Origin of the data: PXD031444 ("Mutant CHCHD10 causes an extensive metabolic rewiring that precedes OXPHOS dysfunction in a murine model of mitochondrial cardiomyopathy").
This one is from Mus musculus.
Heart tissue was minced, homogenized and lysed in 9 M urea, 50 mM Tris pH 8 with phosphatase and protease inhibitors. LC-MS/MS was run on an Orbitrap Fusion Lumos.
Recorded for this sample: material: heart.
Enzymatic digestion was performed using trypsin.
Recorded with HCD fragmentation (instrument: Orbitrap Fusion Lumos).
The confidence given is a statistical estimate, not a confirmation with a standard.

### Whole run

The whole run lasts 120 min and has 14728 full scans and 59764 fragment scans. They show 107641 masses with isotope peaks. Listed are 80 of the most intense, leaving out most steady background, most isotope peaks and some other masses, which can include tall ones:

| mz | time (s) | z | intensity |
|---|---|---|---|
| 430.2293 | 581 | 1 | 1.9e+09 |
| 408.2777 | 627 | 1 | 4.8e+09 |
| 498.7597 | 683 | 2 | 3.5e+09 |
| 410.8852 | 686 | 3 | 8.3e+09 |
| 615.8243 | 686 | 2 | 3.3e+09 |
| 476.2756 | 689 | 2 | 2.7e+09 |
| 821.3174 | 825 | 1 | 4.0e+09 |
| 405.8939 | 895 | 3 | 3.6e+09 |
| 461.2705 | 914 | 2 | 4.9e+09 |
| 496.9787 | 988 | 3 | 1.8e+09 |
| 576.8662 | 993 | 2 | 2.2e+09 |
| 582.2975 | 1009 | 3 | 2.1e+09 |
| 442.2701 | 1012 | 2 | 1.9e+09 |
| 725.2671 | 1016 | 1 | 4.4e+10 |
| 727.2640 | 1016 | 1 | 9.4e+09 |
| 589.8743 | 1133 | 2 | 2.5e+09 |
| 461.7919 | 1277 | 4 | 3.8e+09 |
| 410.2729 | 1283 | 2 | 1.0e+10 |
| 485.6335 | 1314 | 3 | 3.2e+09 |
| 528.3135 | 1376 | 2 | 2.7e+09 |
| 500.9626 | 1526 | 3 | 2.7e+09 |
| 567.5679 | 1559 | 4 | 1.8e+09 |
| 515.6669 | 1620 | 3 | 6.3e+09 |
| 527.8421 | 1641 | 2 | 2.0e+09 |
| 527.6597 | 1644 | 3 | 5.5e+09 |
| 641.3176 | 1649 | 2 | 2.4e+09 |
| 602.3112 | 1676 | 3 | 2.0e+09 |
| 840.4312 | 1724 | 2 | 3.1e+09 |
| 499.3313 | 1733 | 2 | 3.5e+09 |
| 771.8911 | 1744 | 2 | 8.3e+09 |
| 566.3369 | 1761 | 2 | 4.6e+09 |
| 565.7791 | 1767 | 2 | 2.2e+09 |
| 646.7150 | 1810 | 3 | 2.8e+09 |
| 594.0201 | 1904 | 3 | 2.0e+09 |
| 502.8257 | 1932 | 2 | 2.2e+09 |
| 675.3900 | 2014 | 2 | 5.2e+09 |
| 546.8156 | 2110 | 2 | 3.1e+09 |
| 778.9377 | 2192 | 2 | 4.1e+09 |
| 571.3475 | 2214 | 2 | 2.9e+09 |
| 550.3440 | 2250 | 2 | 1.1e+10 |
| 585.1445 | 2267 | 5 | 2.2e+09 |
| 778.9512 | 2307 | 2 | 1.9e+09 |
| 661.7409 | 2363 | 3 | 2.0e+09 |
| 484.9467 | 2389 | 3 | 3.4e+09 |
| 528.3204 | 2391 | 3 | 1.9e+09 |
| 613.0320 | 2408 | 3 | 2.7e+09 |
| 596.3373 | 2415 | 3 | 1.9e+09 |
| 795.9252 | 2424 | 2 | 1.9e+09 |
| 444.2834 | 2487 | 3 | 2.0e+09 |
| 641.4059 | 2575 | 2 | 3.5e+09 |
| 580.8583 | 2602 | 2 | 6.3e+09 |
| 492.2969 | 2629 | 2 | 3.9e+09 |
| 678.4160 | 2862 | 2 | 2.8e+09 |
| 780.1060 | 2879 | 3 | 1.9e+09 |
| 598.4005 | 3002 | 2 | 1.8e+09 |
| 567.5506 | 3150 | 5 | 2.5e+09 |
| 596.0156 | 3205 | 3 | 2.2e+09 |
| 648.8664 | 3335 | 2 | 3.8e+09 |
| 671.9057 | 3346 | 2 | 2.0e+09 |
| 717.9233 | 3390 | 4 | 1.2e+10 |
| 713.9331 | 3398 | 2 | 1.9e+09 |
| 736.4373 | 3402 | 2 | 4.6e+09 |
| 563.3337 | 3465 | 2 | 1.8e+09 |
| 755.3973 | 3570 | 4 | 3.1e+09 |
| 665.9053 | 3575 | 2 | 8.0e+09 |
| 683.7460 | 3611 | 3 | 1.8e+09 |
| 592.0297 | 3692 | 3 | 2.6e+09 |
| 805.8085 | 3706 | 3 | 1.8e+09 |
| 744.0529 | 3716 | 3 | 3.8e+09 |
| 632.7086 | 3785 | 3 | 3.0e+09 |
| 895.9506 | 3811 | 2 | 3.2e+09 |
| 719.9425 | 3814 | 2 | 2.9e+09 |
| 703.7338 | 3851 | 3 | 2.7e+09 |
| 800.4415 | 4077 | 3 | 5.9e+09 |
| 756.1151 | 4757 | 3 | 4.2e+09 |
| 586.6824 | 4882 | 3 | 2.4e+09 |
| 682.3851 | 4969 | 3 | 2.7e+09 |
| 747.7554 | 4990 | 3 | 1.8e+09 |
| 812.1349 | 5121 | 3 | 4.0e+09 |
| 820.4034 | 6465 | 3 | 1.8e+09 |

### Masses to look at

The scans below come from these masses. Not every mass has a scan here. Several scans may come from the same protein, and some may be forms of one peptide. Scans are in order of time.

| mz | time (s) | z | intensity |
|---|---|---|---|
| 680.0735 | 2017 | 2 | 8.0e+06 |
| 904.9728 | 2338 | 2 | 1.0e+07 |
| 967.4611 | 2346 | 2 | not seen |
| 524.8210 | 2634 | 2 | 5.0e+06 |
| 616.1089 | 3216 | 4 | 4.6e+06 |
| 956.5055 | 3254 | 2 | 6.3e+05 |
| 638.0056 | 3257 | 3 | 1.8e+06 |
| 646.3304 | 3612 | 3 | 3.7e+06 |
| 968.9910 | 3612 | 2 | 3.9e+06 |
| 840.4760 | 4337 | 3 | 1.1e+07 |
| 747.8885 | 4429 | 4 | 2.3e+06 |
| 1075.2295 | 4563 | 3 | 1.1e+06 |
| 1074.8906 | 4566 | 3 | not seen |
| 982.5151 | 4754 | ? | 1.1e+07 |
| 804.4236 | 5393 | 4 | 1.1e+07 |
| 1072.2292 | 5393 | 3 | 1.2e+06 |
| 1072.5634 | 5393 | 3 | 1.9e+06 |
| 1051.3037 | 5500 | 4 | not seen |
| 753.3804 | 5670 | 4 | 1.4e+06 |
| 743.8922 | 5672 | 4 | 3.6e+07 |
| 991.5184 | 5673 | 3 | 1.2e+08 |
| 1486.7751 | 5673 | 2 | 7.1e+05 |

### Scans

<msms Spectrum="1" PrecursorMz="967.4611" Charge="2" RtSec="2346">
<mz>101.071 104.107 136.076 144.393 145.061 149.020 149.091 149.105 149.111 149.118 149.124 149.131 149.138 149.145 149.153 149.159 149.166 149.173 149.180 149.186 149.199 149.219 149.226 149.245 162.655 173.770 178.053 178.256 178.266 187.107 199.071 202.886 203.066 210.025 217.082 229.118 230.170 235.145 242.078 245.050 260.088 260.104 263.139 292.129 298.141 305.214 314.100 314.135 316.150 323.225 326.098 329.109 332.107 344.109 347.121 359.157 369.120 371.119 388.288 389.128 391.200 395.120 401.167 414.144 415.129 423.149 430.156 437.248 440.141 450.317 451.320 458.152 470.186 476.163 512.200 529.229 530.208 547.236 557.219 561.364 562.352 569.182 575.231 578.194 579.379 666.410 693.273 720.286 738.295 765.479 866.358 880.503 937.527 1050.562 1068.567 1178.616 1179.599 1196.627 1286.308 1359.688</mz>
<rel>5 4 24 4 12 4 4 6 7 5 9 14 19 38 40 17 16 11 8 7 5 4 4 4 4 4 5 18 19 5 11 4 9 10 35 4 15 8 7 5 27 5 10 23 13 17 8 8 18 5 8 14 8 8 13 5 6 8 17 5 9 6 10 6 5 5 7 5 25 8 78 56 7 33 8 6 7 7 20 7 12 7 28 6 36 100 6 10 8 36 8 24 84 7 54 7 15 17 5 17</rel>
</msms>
Proposed sequence: SGDSEVYQMGDVSQK(+304.21) (99%)
Protein: Single-stranded DNA-binding protein (Ssbp1, Q8R2K3)
Explained peaks: y1 +K(+304.21) at 451.32, y2 +Q at 579.38, y3 +S at 666.41, y4 +V at 765.48, y5 +D at 880.50, y6 +G at 937.53, y7 +M at 1068.57, y8 +Q at 1196.63, y9 +Y at 1359.69, b2 +SG at 145.06, b3 +D at 260.09, b4 +S at 347.12, b5 +E at 476.16, b6 +V at 575.23, b7 +Y at 738.30, b8 +Q at 866.36, y2-H2O at 561.36, y2-NH3 at 562.35, y7-H2O at 1050.56, y8-H2O at 1178.62, y8-NH3 at 1179.60, b3-H2O at 242.08, b4-H2O at 329.11, b5-H2O at 458.15, b6-H2O at 557.22, b7-H2O at 720.29, a6 at 547.24, VS internal at 187.11, SE-H2O internal at 199.07, DS internal at 203.07, SE internal at 217.08, EV internal at 229.12, VY-CO internal at 235.15, QM internal at 260.10, VY internal at 263.14, YQ internal at 292.13, SEV-H2O internal at 298.14, DSE-H2O internal at 314.10, SEV internal at 316.15, DSE internal at 332.11, GDVS internal at 359.16, GDSE internal at 389.13, VYQ internal at 391.20, Imm-Q at 101.07, Imm-Y at 136.08, whole tag at 305.21

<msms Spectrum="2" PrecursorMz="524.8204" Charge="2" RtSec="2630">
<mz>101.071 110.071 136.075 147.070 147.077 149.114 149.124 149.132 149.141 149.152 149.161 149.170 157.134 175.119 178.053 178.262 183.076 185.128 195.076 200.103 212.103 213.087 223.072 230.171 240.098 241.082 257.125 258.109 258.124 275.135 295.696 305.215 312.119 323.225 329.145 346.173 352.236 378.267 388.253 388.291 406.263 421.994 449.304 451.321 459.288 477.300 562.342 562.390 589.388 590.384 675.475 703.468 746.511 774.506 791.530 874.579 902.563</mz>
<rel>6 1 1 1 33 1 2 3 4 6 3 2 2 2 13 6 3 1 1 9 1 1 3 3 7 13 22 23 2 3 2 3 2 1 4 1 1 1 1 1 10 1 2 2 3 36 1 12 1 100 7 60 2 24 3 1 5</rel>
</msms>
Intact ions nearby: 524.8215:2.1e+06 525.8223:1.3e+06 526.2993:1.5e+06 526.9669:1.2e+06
Proposed sequence: (+304.21)-TALLAQQ (99%)
Protein: Leucine-rich repeat flightless-interacting protein 2 (Lrrfip2, A0A668KLE1)
Explained peaks: y1 +Q at 147.08, y2 +Q at 275.14, y3 +A at 346.17, b1 +(+304.21)-T at 406.26, b2 +A at 477.30, b3 +L at 590.38, b4 +L at 703.47, b5 +A at 774.51, b6 +Q at 902.56, y2-H2O at 257.13, y2-NH3 at 258.11, y3-NH3 at 329.15, b2-H2O at 459.29, a1 at 378.27, a2 at 449.30, a3 at 562.39, a4 at 675.48, a5 at 746.51, AL-CO internal at 157.13, AL internal at 185.13, AQ internal at 200.10, Imm-Q at 101.07, whole tag at 305.22

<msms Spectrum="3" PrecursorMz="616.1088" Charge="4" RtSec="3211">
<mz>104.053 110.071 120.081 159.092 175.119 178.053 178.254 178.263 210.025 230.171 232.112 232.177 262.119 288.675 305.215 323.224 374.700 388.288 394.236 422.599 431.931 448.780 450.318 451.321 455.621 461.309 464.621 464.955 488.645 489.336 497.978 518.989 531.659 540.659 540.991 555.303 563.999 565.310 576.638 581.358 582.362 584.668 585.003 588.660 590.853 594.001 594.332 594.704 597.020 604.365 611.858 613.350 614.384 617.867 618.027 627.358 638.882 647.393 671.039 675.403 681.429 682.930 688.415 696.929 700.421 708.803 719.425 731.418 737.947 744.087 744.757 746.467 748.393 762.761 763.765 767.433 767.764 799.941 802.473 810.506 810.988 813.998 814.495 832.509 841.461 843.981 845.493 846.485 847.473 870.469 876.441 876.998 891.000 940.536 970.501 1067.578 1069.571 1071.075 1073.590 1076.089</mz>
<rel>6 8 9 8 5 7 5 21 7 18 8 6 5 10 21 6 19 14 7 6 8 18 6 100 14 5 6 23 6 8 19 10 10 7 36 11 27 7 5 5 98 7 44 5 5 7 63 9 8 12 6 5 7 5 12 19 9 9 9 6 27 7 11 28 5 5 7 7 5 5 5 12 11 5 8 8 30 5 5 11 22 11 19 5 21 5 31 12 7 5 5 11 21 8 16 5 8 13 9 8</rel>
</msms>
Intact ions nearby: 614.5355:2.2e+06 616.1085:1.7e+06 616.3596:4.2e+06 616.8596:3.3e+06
Proposed sequence: (+304.21)-RDGDK(+304.21)LVVEC(+57.02)VMK(+304.21) (99%)
Protein: Fatty acid-binding protein, adipocyte (Fabp4, P04117)
Explained peaks: y1 +K(+304.21) at 451.32, y2 +M at 582.36, y3 +V at 681.43, y4 +C(+57.02) at 841.46, y5 +E at 970.50, y6 +V at 1069.57, b2++ +(+304.21)-RD at 288.68, b4 +GD at 748.39, b4++ at 374.70, b5++ +K(+304.21) at 590.85, b5+++ at 394.24, b6++ +L at 647.39, b6+++ at 431.93, b7++ +V at 696.93, b7+++ at 464.96, b8++ +V at 746.47, b8+++ at 497.98, b9++ +E at 810.99, b9+++ at 540.99, b10++ +C(+57.02) at 891.00, b10+++ at 594.33, b11++ +V at 940.54, b11+++ at 627.36, b12+++ +M at 671.04, b6-NH3++ at 638.88, b7-NH3++ at 688.42, b8-NH3++ at 737.95, b9-NH3++ at 802.47, p-NH3++++ at 611.86, Imm-M at 104.05, whole tag at 305.22

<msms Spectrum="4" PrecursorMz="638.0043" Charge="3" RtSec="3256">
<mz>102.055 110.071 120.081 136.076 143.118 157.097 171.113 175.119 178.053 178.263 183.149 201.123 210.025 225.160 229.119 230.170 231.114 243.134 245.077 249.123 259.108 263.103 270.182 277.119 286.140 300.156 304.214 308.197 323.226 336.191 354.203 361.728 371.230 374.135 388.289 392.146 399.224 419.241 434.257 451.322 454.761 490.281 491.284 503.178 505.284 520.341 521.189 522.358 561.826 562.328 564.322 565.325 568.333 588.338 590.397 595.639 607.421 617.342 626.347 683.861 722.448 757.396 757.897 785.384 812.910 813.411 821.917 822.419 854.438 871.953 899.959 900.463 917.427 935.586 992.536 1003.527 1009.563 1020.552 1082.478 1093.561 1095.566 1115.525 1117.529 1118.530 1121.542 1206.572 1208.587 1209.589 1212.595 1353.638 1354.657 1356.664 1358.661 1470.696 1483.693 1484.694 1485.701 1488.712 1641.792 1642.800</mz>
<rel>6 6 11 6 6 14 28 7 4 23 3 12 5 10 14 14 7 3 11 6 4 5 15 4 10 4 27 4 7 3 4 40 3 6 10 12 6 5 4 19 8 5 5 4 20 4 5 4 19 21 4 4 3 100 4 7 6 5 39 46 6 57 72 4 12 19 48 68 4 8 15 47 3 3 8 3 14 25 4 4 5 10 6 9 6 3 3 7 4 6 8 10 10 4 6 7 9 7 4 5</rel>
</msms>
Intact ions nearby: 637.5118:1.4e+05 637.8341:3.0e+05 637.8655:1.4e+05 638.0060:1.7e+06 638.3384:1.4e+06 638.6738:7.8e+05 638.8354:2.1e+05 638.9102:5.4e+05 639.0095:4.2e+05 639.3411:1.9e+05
Proposed sequence: LGVEFDEITADDRK(+304.21) (99%)
Protein: Fatty acid-binding protein, adipocyte (Fabp4, P04117)
Explained peaks: y1 +K(+304.21) at 451.32, y2 +R at 607.42, y2++ at 304.21, y3 +D at 722.45, y3++ at 361.73, y4++ +D at 419.24, y5++ +A at 454.76, y6 +T at 1009.56, y6++ at 505.28, y7++ +I at 561.83, y8++ +E at 626.35, y9++ +D at 683.86, y10++ +F at 757.40, y11++ +E at 821.92, y13++ +GV at 899.96, b2 +LG at 171.11, b3 +V at 270.18, b4 +E at 399.22, y2-NH3 at 590.40, y6-NH3 at 992.54, y8-H2O++ at 617.34, y11-H2O++ at 812.91, y11-NH3++ at 813.41, a2 at 143.12, a4 at 371.23, GVE internal at 286.14, EFD-H2O internal at 374.14, EFD internal at 392.15, EFDE internal at 521.19, Imm-E at 102.06, Imm-F at 120.08, y7++ isotope at 562.33, y10++ isotope at 757.90, y11++ isotope at 822.42

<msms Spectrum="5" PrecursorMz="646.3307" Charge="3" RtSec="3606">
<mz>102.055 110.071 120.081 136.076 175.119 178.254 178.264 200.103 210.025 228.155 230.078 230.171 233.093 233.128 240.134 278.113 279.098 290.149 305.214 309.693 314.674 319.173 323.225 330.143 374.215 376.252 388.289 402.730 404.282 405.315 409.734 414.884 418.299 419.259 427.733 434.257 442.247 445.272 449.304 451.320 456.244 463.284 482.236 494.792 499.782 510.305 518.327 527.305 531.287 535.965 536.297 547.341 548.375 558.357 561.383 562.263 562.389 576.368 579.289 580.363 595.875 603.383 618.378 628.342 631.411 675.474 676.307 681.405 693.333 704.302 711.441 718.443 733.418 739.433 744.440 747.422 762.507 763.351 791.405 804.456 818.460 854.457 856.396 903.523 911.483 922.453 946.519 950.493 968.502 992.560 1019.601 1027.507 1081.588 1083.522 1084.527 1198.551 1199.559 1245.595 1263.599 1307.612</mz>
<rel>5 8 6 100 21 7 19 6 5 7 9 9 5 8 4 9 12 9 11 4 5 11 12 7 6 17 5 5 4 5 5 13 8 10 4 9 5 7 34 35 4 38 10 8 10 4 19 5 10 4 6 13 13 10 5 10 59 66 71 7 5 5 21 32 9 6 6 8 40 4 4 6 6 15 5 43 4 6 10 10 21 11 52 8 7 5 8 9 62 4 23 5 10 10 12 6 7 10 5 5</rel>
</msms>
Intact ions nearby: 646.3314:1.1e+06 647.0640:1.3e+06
Proposed sequence: (+304.21)-ASLYDGGLYNPYGSR (99%)
Protein: Leucine-rich repeat flightless-interacting protein 2 (Lrrfip2, A0A668KLE1)
Explained peaks: y1 +R at 175.12, y3 +GS at 319.17, y4 +Y at 482.24, y5 +P at 579.29, y5++ at 290.15, y6 +N at 693.33, y7 +Y at 856.40, y10 +GGL at 1083.52, y11 +D at 1198.55, b1 +(+304.21)-A at 376.25, b2 +S at 463.28, b3 +L at 576.37, b4 +Y at 739.43, b5 +D at 854.46, b6 +G at 911.48, b7 +G at 968.50, b8 +L at 1081.59, y5-NH3 at 562.26, y6-NH3 at 676.31, b2-H2O at 445.27, b3-H2O at 558.36, b7-H2O at 950.49, a3 at 548.38, a4 at 711.44, DGG internal at 230.08, YN internal at 278.11, YD internal at 279.10, Imm-Y at 136.08, whole tag at 305.21, y10 isotope at 1084.53, y11 isotope at 1199.56

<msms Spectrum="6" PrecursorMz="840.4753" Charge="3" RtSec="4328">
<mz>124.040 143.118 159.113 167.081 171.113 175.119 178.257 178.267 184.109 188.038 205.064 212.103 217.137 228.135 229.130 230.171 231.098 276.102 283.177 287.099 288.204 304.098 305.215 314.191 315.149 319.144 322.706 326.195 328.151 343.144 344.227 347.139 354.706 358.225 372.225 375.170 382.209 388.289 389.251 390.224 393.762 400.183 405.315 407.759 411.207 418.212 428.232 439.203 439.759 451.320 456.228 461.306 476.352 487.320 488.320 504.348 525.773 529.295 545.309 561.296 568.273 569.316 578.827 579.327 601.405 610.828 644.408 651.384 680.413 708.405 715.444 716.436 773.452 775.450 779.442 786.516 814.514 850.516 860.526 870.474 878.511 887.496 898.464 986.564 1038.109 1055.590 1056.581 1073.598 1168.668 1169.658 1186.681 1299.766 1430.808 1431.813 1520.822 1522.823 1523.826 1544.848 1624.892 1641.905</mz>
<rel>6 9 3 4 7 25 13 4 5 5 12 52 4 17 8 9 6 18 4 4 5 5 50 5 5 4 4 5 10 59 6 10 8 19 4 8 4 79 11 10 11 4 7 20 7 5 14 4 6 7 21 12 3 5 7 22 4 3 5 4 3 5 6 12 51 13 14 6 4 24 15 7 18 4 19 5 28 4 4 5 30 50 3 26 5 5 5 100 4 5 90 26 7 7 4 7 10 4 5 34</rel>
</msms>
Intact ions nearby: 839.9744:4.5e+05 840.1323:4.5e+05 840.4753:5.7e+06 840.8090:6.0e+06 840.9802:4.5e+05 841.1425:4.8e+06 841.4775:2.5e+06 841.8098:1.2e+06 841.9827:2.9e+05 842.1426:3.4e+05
Proposed sequence: VAGM(+15.99)AK(+304.21)PNMIISVNGDLVTIR (99%)
Protein: Fatty acid-binding protein, adipocyte (Fabp4, P04117)
Explained peaks: y1 +R at 175.12, y2 +I at 288.20, y3 +T at 389.25, y4 +V at 488.32, y5 +L at 601.41, y6 +D at 716.44, y7 +G at 773.45, y8 +N at 887.50, y9 +V at 986.56, y10 +S at 1073.60, y11 +I at 1186.68, y12 +I at 1299.77, y13 +M at 1430.81, y14 +N at 1544.85, y15 +P at 1641.91, b2 +VA at 171.11, b3 +G at 228.14, b4 +M(+15.99) at 375.17, b6 +AK(+304.21) at 878.51, b6++ at 439.76, b8++ +PN at 545.31, b9++ +M at 610.83, y3-NH3 at 372.23, y8-NH3 at 870.47, y10-H2O at 1055.59, y10-NH3 at 1056.58, y11-H2O at 1168.67, y11-NH3 at 1169.66, b5-CH4SO at 382.21, b6-CH4SO at 814.51, a2 at 143.12, a6 at 850.52, PN-CO internal at 184.11, GM(+15.99) internal at 205.06, PN internal at 212.10, AGM(+15.99) internal at 276.10, NGD internal at 287.10, PNM internal at 343.14, AGM(+15.99)A internal at 347.14, NGDL internal at 400.18, PNMI internal at 456.23, AK(+304.21)-CO internal at 476.35, AK(+304.21) internal at 504.35, PNMII internal at 569.32, K(+304.21)PN internal at 644.41, M(+15.99)AK(+304.21) internal at 651.38, GM(+15.99)AK(+304.21) internal at 708.41, AK(+304.21)PN internal at 715.44, K(+304.21)PNM internal at 775.45, whole tag at 305.22, y13 isotope at 1431.81

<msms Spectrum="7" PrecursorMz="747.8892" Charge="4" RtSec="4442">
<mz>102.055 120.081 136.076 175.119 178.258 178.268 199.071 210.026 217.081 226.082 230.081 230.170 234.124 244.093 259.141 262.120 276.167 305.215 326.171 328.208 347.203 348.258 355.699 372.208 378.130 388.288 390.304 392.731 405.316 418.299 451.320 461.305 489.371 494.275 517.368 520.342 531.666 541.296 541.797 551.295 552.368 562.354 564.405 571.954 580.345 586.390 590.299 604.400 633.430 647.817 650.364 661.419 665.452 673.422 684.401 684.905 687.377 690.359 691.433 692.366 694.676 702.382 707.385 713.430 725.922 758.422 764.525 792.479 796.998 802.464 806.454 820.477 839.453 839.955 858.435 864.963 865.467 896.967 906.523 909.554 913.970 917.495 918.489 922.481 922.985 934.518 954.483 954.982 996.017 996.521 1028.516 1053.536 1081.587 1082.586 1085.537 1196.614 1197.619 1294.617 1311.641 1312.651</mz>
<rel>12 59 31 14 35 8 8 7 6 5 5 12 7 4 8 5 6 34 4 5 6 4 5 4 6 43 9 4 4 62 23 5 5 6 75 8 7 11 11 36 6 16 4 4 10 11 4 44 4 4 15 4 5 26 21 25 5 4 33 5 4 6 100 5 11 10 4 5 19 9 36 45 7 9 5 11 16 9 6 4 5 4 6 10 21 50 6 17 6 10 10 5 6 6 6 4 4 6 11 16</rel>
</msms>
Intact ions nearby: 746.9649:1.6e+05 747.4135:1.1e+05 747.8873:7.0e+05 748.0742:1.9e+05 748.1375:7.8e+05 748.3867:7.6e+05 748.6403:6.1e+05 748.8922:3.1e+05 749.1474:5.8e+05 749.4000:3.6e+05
Proposed sequence: (+304.21)-LVSSENFDDYM(+15.99)K(+304.21)EVGVGFATR (99%)
Protein: Fatty acid-binding protein, adipocyte (Fabp4, P04117)
Explained peaks: y1 +R at 175.12, y2 +T at 276.17, y3 +A at 347.20, y4 +F at 494.28, y5 +G at 551.30, y6 +V at 650.36, y7 +G at 707.39, y8 +V at 806.45, y10++ +K(+304.21)E at 684.40, y12++ +YM(+15.99) at 839.45, y13++ +D at 896.97, y14++ +D at 954.48, b1 +(+304.21)-L at 418.30, b2 +V at 517.37, b3 +S at 604.40, b4 +S at 691.43, b5 +E at 820.48, b6 +N at 934.52, b7 +F at 1081.59, b8 +D at 1196.61, b9 +D at 1311.64, y2-NH3 at 259.14, y7-NH3 at 690.36, y13-CH4SO++ at 864.96, y14-CH4SO++ at 922.48, b3-H2O at 586.39, b4-H2O at 673.42, b5-H2O at 802.46, b6-NH3 at 917.50, b9-NH3 at 1294.62, a1 at 390.30, a2 at 489.37, a5 at 792.48, a6 at 906.52, SE-H2O internal at 199.07, SE internal at 217.08, EN-H2O internal at 226.08, NF-CO internal at 234.12, EN internal at 244.09, NF internal at 262.12, FDD internal at 378.13, K(+304.21)E internal at 562.35, M(+15.99)K(+304.21) internal at 580.35, K(+304.21)EV internal at 661.42, DYM(+15.99)K(+304.21) internal at 858.44, Imm-E at 102.06, Imm-F at 120.08, Imm-Y at 136.08, whole tag at 305.22, y10++ isotope at 684.91, y12++ isotope at 839.96, y13-CH4SO++ isotope at 865.47, y14-CH4SO++ isotope at 922.99, b7 isotope at 1082.59, b8 isotope at 1197.62, b9 isotope at 1312.65

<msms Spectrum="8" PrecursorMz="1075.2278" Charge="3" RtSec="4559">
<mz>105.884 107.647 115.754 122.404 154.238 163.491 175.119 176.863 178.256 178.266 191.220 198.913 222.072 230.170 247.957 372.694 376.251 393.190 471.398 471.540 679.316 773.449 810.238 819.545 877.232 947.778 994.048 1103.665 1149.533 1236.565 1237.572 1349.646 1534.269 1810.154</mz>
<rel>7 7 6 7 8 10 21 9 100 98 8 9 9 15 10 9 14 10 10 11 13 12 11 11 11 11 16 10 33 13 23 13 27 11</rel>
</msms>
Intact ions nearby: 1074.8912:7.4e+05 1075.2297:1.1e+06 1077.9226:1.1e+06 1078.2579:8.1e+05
Proposed sequence: (+304.21)-AFSTSVSK(+304.21)QEAELSPEMISSGSWR selected as M+1 (90%)
Protein: Phenylalanine--tRNA ligase alpha subunit (Farsa, Q8C0C7)
Explained peaks: y1 +R at 175.12, y6 at 679.32, y10 at 1149.53, y11 +S at 1236.57, y12 +L at 1349.65, b1 +(+304.21)-A at 376.25, b13++ at 994.05, y11 isotope at 1237.57

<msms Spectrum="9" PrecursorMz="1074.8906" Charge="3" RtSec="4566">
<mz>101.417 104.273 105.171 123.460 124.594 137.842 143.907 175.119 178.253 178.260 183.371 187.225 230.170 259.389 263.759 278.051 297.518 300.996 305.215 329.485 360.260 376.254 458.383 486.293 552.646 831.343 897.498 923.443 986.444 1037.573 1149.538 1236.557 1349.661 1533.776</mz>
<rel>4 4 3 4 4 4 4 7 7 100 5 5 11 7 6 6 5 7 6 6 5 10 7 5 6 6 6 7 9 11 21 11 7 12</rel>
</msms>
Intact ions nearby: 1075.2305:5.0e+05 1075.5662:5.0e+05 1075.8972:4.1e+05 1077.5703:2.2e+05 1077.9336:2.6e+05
Proposed sequence: (+304.21)-AFSTSVSK(+304.21)QEAELSPEMISSGSWR (90%)
Protein: Phenylalanine--tRNA ligase alpha subunit (Farsa, Q8C0C7)
Explained peaks: y1 +R at 175.12, y8 at 923.44, y10 +PE at 1149.54, y11 +S at 1236.56, y12 +L at 1349.66, b1 +(+304.21)-A at 376.25, b6 at 897.50, b14++ at 1037.57, whole tag at 305.22

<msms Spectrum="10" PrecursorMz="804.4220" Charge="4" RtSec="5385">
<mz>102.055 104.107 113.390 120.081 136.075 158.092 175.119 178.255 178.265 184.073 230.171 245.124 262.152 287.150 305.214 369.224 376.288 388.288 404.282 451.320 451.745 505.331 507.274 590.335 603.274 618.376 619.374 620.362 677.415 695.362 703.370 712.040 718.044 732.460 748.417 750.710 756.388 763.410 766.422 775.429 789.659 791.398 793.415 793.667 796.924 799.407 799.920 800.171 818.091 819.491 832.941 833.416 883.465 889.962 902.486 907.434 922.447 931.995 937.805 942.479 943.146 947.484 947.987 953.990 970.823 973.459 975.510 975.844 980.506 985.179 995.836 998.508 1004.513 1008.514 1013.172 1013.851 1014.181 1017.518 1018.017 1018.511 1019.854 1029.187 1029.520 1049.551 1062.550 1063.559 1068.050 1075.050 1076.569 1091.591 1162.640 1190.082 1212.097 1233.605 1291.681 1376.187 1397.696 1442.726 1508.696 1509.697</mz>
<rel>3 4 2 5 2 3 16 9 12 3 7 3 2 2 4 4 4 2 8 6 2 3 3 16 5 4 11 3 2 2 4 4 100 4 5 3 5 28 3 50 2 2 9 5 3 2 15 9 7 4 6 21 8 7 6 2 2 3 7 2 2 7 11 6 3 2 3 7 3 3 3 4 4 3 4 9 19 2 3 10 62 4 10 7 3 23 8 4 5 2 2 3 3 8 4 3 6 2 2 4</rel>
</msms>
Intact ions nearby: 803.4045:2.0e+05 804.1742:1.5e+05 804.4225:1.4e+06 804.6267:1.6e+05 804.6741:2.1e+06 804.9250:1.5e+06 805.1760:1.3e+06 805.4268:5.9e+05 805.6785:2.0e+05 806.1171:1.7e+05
Proposed sequence: (+304.21)-VTNLSEDTRETDLQELFRPFGSISR (99%)
Protein: Eukaryotic translation initiation factor 3 subunit G (Eif3g, Q9Z1D1)
Explained peaks: y1 +R at 175.12, y2 +S at 262.15, y7 at 763.41, y10++ +LFR at 590.34, y13++ +LQE at 775.43, y14++ +D at 832.94, y15++ +T at 883.47, y16++ +E at 947.99, y18++ +TR at 1076.57, y18+++ at 718.04, y19+++ +D at 756.39, y20+++ +E at 799.41, y24+++ at 937.81, b1 +(+304.21)-V at 404.28, b2 +T at 505.33, b3 +N at 619.37, b4 +L at 732.46, b5 +S at 819.49, b7 +ED at 1063.56, b12++ at 833.42, b13++ +L at 889.96, b14++ +Q at 953.99, b15++ +E at 1018.51, b16++ +L at 1075.05, b18+++ +FR at 818.09, b22+++ at 947.48, b23+++ +I at 985.18, b24+++ +S at 1014.18, y1-NH3 at 158.09, y2-NH3 at 245.12, y8-NH3 at 902.49, y8-NH3++ at 451.75, y9-NH3 at 1049.55, y10-NH3 at 1162.64, y11-NH3 at 1291.68, y13-H2O++ at 766.42, y17-NH3++ at 1017.52, y18-NH3++ at 1068.05, y20-NH3++ at 1190.08, y21-NH3++ at 1233.61, y24-NH3++ at 1397.70, a1 at 376.29, p-H2O++++ at 799.92, p-NH3++++ at 800.17, Imm-E at 102.06, Imm-F at 120.08, whole tag at 305.21, y17-NH3++ isotope at 1018.02

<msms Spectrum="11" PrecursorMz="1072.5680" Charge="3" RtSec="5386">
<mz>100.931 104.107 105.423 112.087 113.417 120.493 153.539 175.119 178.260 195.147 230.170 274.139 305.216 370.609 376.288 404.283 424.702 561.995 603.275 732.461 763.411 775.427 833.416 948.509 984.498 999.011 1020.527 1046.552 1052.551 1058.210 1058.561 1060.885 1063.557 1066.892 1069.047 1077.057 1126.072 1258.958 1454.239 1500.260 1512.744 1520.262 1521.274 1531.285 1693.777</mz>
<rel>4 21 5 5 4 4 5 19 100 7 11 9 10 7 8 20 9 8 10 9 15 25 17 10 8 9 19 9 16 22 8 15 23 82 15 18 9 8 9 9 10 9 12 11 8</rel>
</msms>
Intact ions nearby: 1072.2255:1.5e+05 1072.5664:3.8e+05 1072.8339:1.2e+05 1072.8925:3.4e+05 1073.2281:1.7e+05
Proposed sequence: (+304.21)-VTNLSEDTRETDLQELFRPFGSISR selected as M+1 (90%)
Protein: Eukaryotic translation initiation factor 3 subunit G (Eif3g, Q9Z1D1)
Explained peaks: y1 +R at 175.12, y7 at 763.41, y13++ at 775.43, b1 +(+304.21)-V at 404.28, b4 +TNL at 732.46, b7 +SED at 1063.56, b12++ at 833.42, a1 at 376.29, Imm-R-NH3 at 112.09, whole tag at 305.22

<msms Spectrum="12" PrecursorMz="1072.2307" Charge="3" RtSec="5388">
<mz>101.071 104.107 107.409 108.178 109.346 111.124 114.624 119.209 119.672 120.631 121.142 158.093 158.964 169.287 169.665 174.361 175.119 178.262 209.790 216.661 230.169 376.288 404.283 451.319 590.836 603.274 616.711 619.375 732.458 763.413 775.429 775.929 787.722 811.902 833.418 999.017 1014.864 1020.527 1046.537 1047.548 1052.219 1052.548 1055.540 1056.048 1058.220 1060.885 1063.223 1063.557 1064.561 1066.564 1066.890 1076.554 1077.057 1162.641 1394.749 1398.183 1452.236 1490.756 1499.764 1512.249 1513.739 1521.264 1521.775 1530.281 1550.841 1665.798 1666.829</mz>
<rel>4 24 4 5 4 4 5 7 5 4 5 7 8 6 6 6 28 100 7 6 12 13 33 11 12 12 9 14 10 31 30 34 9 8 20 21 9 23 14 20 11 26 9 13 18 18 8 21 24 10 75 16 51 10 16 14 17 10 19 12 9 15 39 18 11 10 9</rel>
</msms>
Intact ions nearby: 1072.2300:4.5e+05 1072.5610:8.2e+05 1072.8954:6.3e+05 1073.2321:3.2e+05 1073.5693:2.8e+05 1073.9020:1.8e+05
Same neutral mass as scan 10, at another charge and at about the same time. Recurring here: scan 10's b3, b4, b7, b12++, y1, y7, y13++ and y18++.
Proposed sequence: (+304.21)-VTNLSEDTRETDLQELFRPFGSISR (90%)
Protein: Eukaryotic translation initiation factor 3 subunit G (Eif3g, Q9Z1D1)
Explained peaks: y1 +R at 175.12, y7 at 763.41, y9 +FR at 1066.56, y13++ at 775.43, y18++ at 1076.55, b1 +(+304.21)-V at 404.28, b3 +TN at 619.38, b4 +L at 732.46, b7 +SED at 1063.56, b12 at 1665.80, b12++ at 833.42, y1-NH3 at 158.09, y10-NH3 at 1162.64, b7-NH3 at 1046.54, b24-NH3++ at 1512.25, a1 at 376.29, Imm-Q at 101.07, y13++ isotope at 775.93, b7 isotope at 1064.56

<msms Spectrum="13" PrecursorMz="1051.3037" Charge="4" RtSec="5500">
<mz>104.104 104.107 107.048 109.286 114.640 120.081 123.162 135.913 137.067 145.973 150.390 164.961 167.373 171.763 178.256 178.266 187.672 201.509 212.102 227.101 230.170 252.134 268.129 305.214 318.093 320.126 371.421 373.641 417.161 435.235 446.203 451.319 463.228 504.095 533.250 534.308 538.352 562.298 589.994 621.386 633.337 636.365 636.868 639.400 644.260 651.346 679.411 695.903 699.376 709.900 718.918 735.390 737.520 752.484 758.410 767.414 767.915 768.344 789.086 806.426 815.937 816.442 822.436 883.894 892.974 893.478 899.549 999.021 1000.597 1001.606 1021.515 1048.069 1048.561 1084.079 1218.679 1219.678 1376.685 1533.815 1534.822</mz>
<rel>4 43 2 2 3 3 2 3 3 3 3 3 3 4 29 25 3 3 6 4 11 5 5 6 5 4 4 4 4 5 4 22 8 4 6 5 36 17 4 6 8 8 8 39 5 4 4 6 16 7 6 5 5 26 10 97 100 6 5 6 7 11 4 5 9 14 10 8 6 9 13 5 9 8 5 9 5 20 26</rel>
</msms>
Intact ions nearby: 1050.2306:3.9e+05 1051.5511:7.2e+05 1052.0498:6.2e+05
Proposed sequence: (+304.21)-K(+304.21)FGNSEFDPPGPNVATTTVSDDVSMTFITSK(+304.21) (90%)
Protein: Eukaryotic translation initiation factor 3 subunit G (Eif3g, Q9Z1D1)
Explained peaks: y1 +K(+304.21) at 451.32, y2 +S at 538.35, y3 +T at 639.40, y4 +I at 752.48, y5 +F at 899.55, y6 +T at 1000.60, y8 +SM at 1218.68, b1 +(+304.21)-K(+304.21) at 737.52, b6++ at 636.37, b7++ +F at 709.90, b8 +D at 1533.82, b8++ at 767.41, b9++ +P at 815.94, b11++ +PG at 892.97, b14++ +PNV at 1048.07, y3-H2O at 621.39, b8-H2O++ at 758.41, PPG internal at 252.13, SDD internal at 318.09, SMT internal at 320.13, VSDD internal at 417.16, PPGPN internal at 463.23, PPGPNV internal at 562.30, Imm-F at 120.08, whole tag at 305.21, b6++ isotope at 636.87, b8++ isotope at 767.92, b9++ isotope at 816.44, b11++ isotope at 893.48, b8 isotope at 1534.82

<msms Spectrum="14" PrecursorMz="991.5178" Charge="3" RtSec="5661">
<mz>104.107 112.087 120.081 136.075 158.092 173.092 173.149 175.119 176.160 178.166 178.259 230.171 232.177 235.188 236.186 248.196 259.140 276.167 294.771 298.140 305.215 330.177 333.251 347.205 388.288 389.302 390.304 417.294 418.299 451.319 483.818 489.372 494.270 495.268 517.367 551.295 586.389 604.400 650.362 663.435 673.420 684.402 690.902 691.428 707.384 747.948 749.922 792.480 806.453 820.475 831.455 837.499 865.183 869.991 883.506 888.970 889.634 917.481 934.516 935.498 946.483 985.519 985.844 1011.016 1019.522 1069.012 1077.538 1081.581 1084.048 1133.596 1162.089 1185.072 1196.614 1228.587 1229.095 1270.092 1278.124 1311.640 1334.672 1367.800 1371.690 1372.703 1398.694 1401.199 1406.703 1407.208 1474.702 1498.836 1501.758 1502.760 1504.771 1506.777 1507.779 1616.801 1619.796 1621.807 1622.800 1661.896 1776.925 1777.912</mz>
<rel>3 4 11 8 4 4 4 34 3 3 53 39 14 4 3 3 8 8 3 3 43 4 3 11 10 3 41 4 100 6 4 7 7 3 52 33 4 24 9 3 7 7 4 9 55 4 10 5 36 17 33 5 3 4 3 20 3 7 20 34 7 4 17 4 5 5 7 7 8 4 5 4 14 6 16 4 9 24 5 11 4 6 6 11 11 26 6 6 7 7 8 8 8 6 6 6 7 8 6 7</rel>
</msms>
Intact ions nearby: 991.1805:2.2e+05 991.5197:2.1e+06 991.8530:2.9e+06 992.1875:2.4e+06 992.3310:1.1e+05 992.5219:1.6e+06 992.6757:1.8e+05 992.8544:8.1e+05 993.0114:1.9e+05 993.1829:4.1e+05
Against scan 7, the neutral mass is about 16.00 Da lighter. The peaks in common include that scan's y2, y3, y4, y5, y6, y7, y8 and y10++. Shifted by that mass, divided by the ion's charge: that scan's y12++ to 831.46, y13++ to 888.97, y14++ to 946.48.
Proposed sequence: (+304.21)-LVSSENFDDYMK(+304.21)EVGVGFATR (99%)
Protein: Fatty acid-binding protein, adipocyte (Fabp4, P04117)
Explained peaks: y1 +R at 175.12, y2 +T at 276.17, y3 +A at 347.21, y4 +F at 494.27, y5 +G at 551.30, y6 +V at 650.36, y7 +G at 707.38, y8 +V at 806.45, y9 +E at 935.50, y10 +K(+304.21) at 1367.80, y10++ at 684.40, y11 +M at 1498.84, y11++ at 749.92, y12 +Y at 1661.90, y12++ at 831.46, y13 +D at 1776.93, y13++ at 888.97, y14++ +D at 946.48, y18++ at 1185.07, y19++ +S at 1228.59, y20++ +V at 1278.12, b1 +(+304.21)-L at 418.30, b2 +V at 517.37, b3 +S at 604.40, b4 +S at 691.43, b5 +E at 820.48, b6 +N at 934.52, b7 +F at 1081.58, b8 +D at 1196.61, b9 +D at 1311.64, b10 +Y at 1474.70, b12++ +MK(+304.21) at 1019.52, b13++ +E at 1084.05, b15++ +VG at 1162.09, y1-NH3 at 158.09, y2-NH3 at 259.14, y3-NH3 at 330.18, b3-H2O at 586.39, b4-H2O at 673.42, b12-NH3++ at 1011.02, a1 at 390.30, a2 at 489.37, a4 at 663.44, a5 at 792.48, p-H2O+++ at 985.52, p-NH3+++ at 985.84, AT internal at 173.09, Imm-R-NH3 at 112.09, Imm-F at 120.08, Imm-Y at 136.08, whole tag at 305.22, y19++ isotope at 1229.10

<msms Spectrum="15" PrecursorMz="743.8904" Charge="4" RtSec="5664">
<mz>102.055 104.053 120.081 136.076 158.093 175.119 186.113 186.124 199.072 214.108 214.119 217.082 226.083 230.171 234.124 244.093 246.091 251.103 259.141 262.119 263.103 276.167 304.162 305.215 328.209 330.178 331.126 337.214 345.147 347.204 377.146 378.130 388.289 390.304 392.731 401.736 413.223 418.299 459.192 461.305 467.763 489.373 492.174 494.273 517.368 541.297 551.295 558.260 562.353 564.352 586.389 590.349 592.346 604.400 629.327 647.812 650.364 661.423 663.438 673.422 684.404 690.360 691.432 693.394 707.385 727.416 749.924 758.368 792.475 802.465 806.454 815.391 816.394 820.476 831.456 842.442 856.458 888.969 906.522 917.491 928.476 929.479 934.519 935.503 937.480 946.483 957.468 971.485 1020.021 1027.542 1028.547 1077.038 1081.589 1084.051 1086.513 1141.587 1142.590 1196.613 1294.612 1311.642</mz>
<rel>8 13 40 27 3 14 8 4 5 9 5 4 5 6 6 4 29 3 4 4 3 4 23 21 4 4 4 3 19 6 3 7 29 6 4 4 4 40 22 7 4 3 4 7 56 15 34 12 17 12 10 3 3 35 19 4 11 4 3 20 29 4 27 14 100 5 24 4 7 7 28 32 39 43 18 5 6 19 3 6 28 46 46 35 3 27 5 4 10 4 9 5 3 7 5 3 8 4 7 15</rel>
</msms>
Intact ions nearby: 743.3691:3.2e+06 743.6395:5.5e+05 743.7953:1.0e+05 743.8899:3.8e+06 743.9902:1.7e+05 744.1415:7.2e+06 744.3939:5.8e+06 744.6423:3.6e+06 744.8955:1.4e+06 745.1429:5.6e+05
Same neutral mass as scan 14, at another charge and at about the same time. Recurring here: scan 14's y7, y8, y9, y10++, y11++, y12++, y13++ and y14++.
Proposed sequence: (+304.21)-LVSSENFDDYMK(+304.21)EVGVGFATR (99%)
Protein: Fatty acid-binding protein, adipocyte (Fabp4, P04117)
Explained peaks: y1 +R at 175.12, y2 +T at 276.17, y3 +A at 347.20, y4 +F at 494.27, y5 +G at 551.30, y6 +V at 650.36, y7 +G at 707.39, y8 +V at 806.45, y9 +E at 935.50, y10++ +K(+304.21) at 684.40, y11++ +M at 749.92, y12++ +Y at 831.46, y13++ +D at 888.97, y14++ +D at 946.48, y15++ +F at 1020.02, y16++ +N at 1077.04, b1 +(+304.21)-L at 418.30, b2 +V at 517.37, b3 +S at 604.40, b4 +S at 691.43, b5 +E at 820.48, b6 +N at 934.52, b7 +F at 1081.59, b8 +D at 1196.61, b9 +D at 1311.64, b13++ at 1084.05, y1-NH3 at 158.09, y2-NH3 at 259.14, y3-NH3 at 330.18, y7-NH3 at 690.36, y14-H2O++ at 937.48, b3-H2O at 586.39, b4-H2O at 673.42, b5-H2O at 802.47, b6-NH3 at 917.49, b9-NH3 at 1294.61, a1 at 390.30, a2 at 489.37, a4 at 663.44, a5 at 792.48, a6 at 906.52, SE-H2O internal at 199.07, GVG internal at 214.12, SE internal at 217.08, EN-H2O internal at 226.08, NF-CO internal at 234.12, EN internal at 244.09, NF internal at 262.12, FD internal at 263.10, SEN internal at 331.13, NFD internal at 377.15, FDD internal at 378.13, NFDD internal at 492.17, K(+304.21)E internal at 562.35, MK(+304.21) internal at 564.35, K(+304.21)EV internal at 661.42, MK(+304.21)E internal at 693.39, YMK(+304.21) internal at 727.42, DYMK(+304.21) internal at 842.44, YMK(+304.21)E internal at 856.46, Imm-E at 102.06, Imm-M at 104.05, Imm-F at 120.08, Imm-Y at 136.08, whole tag at 305.22

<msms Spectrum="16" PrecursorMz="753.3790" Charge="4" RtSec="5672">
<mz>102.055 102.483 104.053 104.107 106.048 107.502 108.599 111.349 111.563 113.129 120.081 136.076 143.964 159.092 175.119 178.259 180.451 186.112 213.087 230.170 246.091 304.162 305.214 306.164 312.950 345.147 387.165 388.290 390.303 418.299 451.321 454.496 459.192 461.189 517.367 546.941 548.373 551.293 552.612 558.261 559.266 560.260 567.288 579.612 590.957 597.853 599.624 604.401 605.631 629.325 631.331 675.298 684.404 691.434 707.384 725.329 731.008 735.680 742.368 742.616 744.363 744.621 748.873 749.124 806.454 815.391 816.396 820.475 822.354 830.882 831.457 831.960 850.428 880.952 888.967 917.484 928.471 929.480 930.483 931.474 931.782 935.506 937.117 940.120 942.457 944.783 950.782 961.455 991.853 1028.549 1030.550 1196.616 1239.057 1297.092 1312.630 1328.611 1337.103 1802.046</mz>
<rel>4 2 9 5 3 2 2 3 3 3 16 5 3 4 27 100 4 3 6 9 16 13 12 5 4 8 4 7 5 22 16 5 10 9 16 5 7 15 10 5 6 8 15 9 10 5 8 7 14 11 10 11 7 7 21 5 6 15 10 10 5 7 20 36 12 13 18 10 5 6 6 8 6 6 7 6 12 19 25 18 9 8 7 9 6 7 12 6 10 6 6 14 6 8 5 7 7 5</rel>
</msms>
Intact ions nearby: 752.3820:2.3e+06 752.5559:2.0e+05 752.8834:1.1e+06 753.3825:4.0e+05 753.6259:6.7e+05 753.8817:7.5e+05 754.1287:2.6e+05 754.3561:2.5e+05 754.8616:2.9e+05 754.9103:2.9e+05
Proposed sequence: no confident match

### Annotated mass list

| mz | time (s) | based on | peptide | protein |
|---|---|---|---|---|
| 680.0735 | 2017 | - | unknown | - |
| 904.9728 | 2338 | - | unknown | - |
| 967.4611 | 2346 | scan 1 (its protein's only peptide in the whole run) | SGDSEVYQMGDVSQK(+304.21) | Ssbp1 (rests on one peptide) |
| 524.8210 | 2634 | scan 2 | (+304.21)-TALLAQQ | Lrrfip2 |
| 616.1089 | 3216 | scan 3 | (+304.21)-RDGDK(+304.21)LVVEC(+57.02)VMK(+304.21) | Fabp4 |
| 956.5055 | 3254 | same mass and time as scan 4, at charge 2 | LGVEFDEITADDRK(+304.21) | Fabp4 |
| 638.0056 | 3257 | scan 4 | LGVEFDEITADDRK(+304.21) | Fabp4 |
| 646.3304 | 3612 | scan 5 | (+304.21)-ASLYDGGLYNPYGSR | Lrrfip2 |
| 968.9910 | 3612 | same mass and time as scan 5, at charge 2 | (+304.21)-ASLYDGGLYNPYGSR | Lrrfip2 |
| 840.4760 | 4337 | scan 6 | VAGM(+15.99)AK(+304.21)PNMIISVNGDLVTIR | Fabp4 |
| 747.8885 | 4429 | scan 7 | (+304.21)-LVSSENFDDYM(+15.99)K(+304.21)EVGVGFATR | Fabp4 |
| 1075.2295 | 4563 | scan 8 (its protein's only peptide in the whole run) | (+304.21)-AFSTSVSK(+304.21)QEAELSPEMISSGSWR selected as M+1 | Farsa (rests on one peptide) |
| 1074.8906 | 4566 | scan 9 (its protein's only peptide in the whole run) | (+304.21)-AFSTSVSK(+304.21)QEAELSPEMISSGSWR | Farsa (rests on one peptide) |
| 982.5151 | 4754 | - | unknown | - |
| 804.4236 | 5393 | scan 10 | (+304.21)-VTNLSEDTRETDLQELFRPFGSISR | Eif3g |
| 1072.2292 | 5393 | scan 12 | (+304.21)-VTNLSEDTRETDLQELFRPFGSISR | Eif3g |
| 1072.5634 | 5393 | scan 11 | (+304.21)-VTNLSEDTRETDLQELFRPFGSISR selected as M+1 | Eif3g |
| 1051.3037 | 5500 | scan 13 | (+304.21)-K(+304.21)FGNSEFDPPGPNVATTTVSDDVSMTFITSK(+304.21) | Eif3g |
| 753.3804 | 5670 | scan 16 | unknown | - |
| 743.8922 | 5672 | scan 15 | (+304.21)-LVSSENFDDYMK(+304.21)EVGVGFATR | Fabp4 |
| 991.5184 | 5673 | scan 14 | (+304.21)-LVSSENFDDYMK(+304.21)EVGVGFATR | Fabp4 |
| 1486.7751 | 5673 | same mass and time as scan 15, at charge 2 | (+304.21)-LVSSENFDDYMK(+304.21)EVGVGFATR | Fabp4 |

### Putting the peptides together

- Scans 2 and 5: 2 peptides of Leucine-rich repeat flightless-interacting protein 2 (Lrrfip2, A0A668KLE1). These scans cover residues 205-219 and 716-722 of its 722 residues.
- Scans 3, 4, 6, 7, 14 and 15: 4 peptides of Fatty acid-binding protein, adipocyte (Fabp4, P04117). These scans cover residues 11-31, 33-53, 67-80 and 109-121 of its 132 residues.
- Scans 10, 11, 12 and 13: 2 peptides of Eukaryotic translation initiation factor 3 subunit G (Eif3g, Q9Z1D1). These scans cover residues 104-134 and 243-267 of its 320 residues.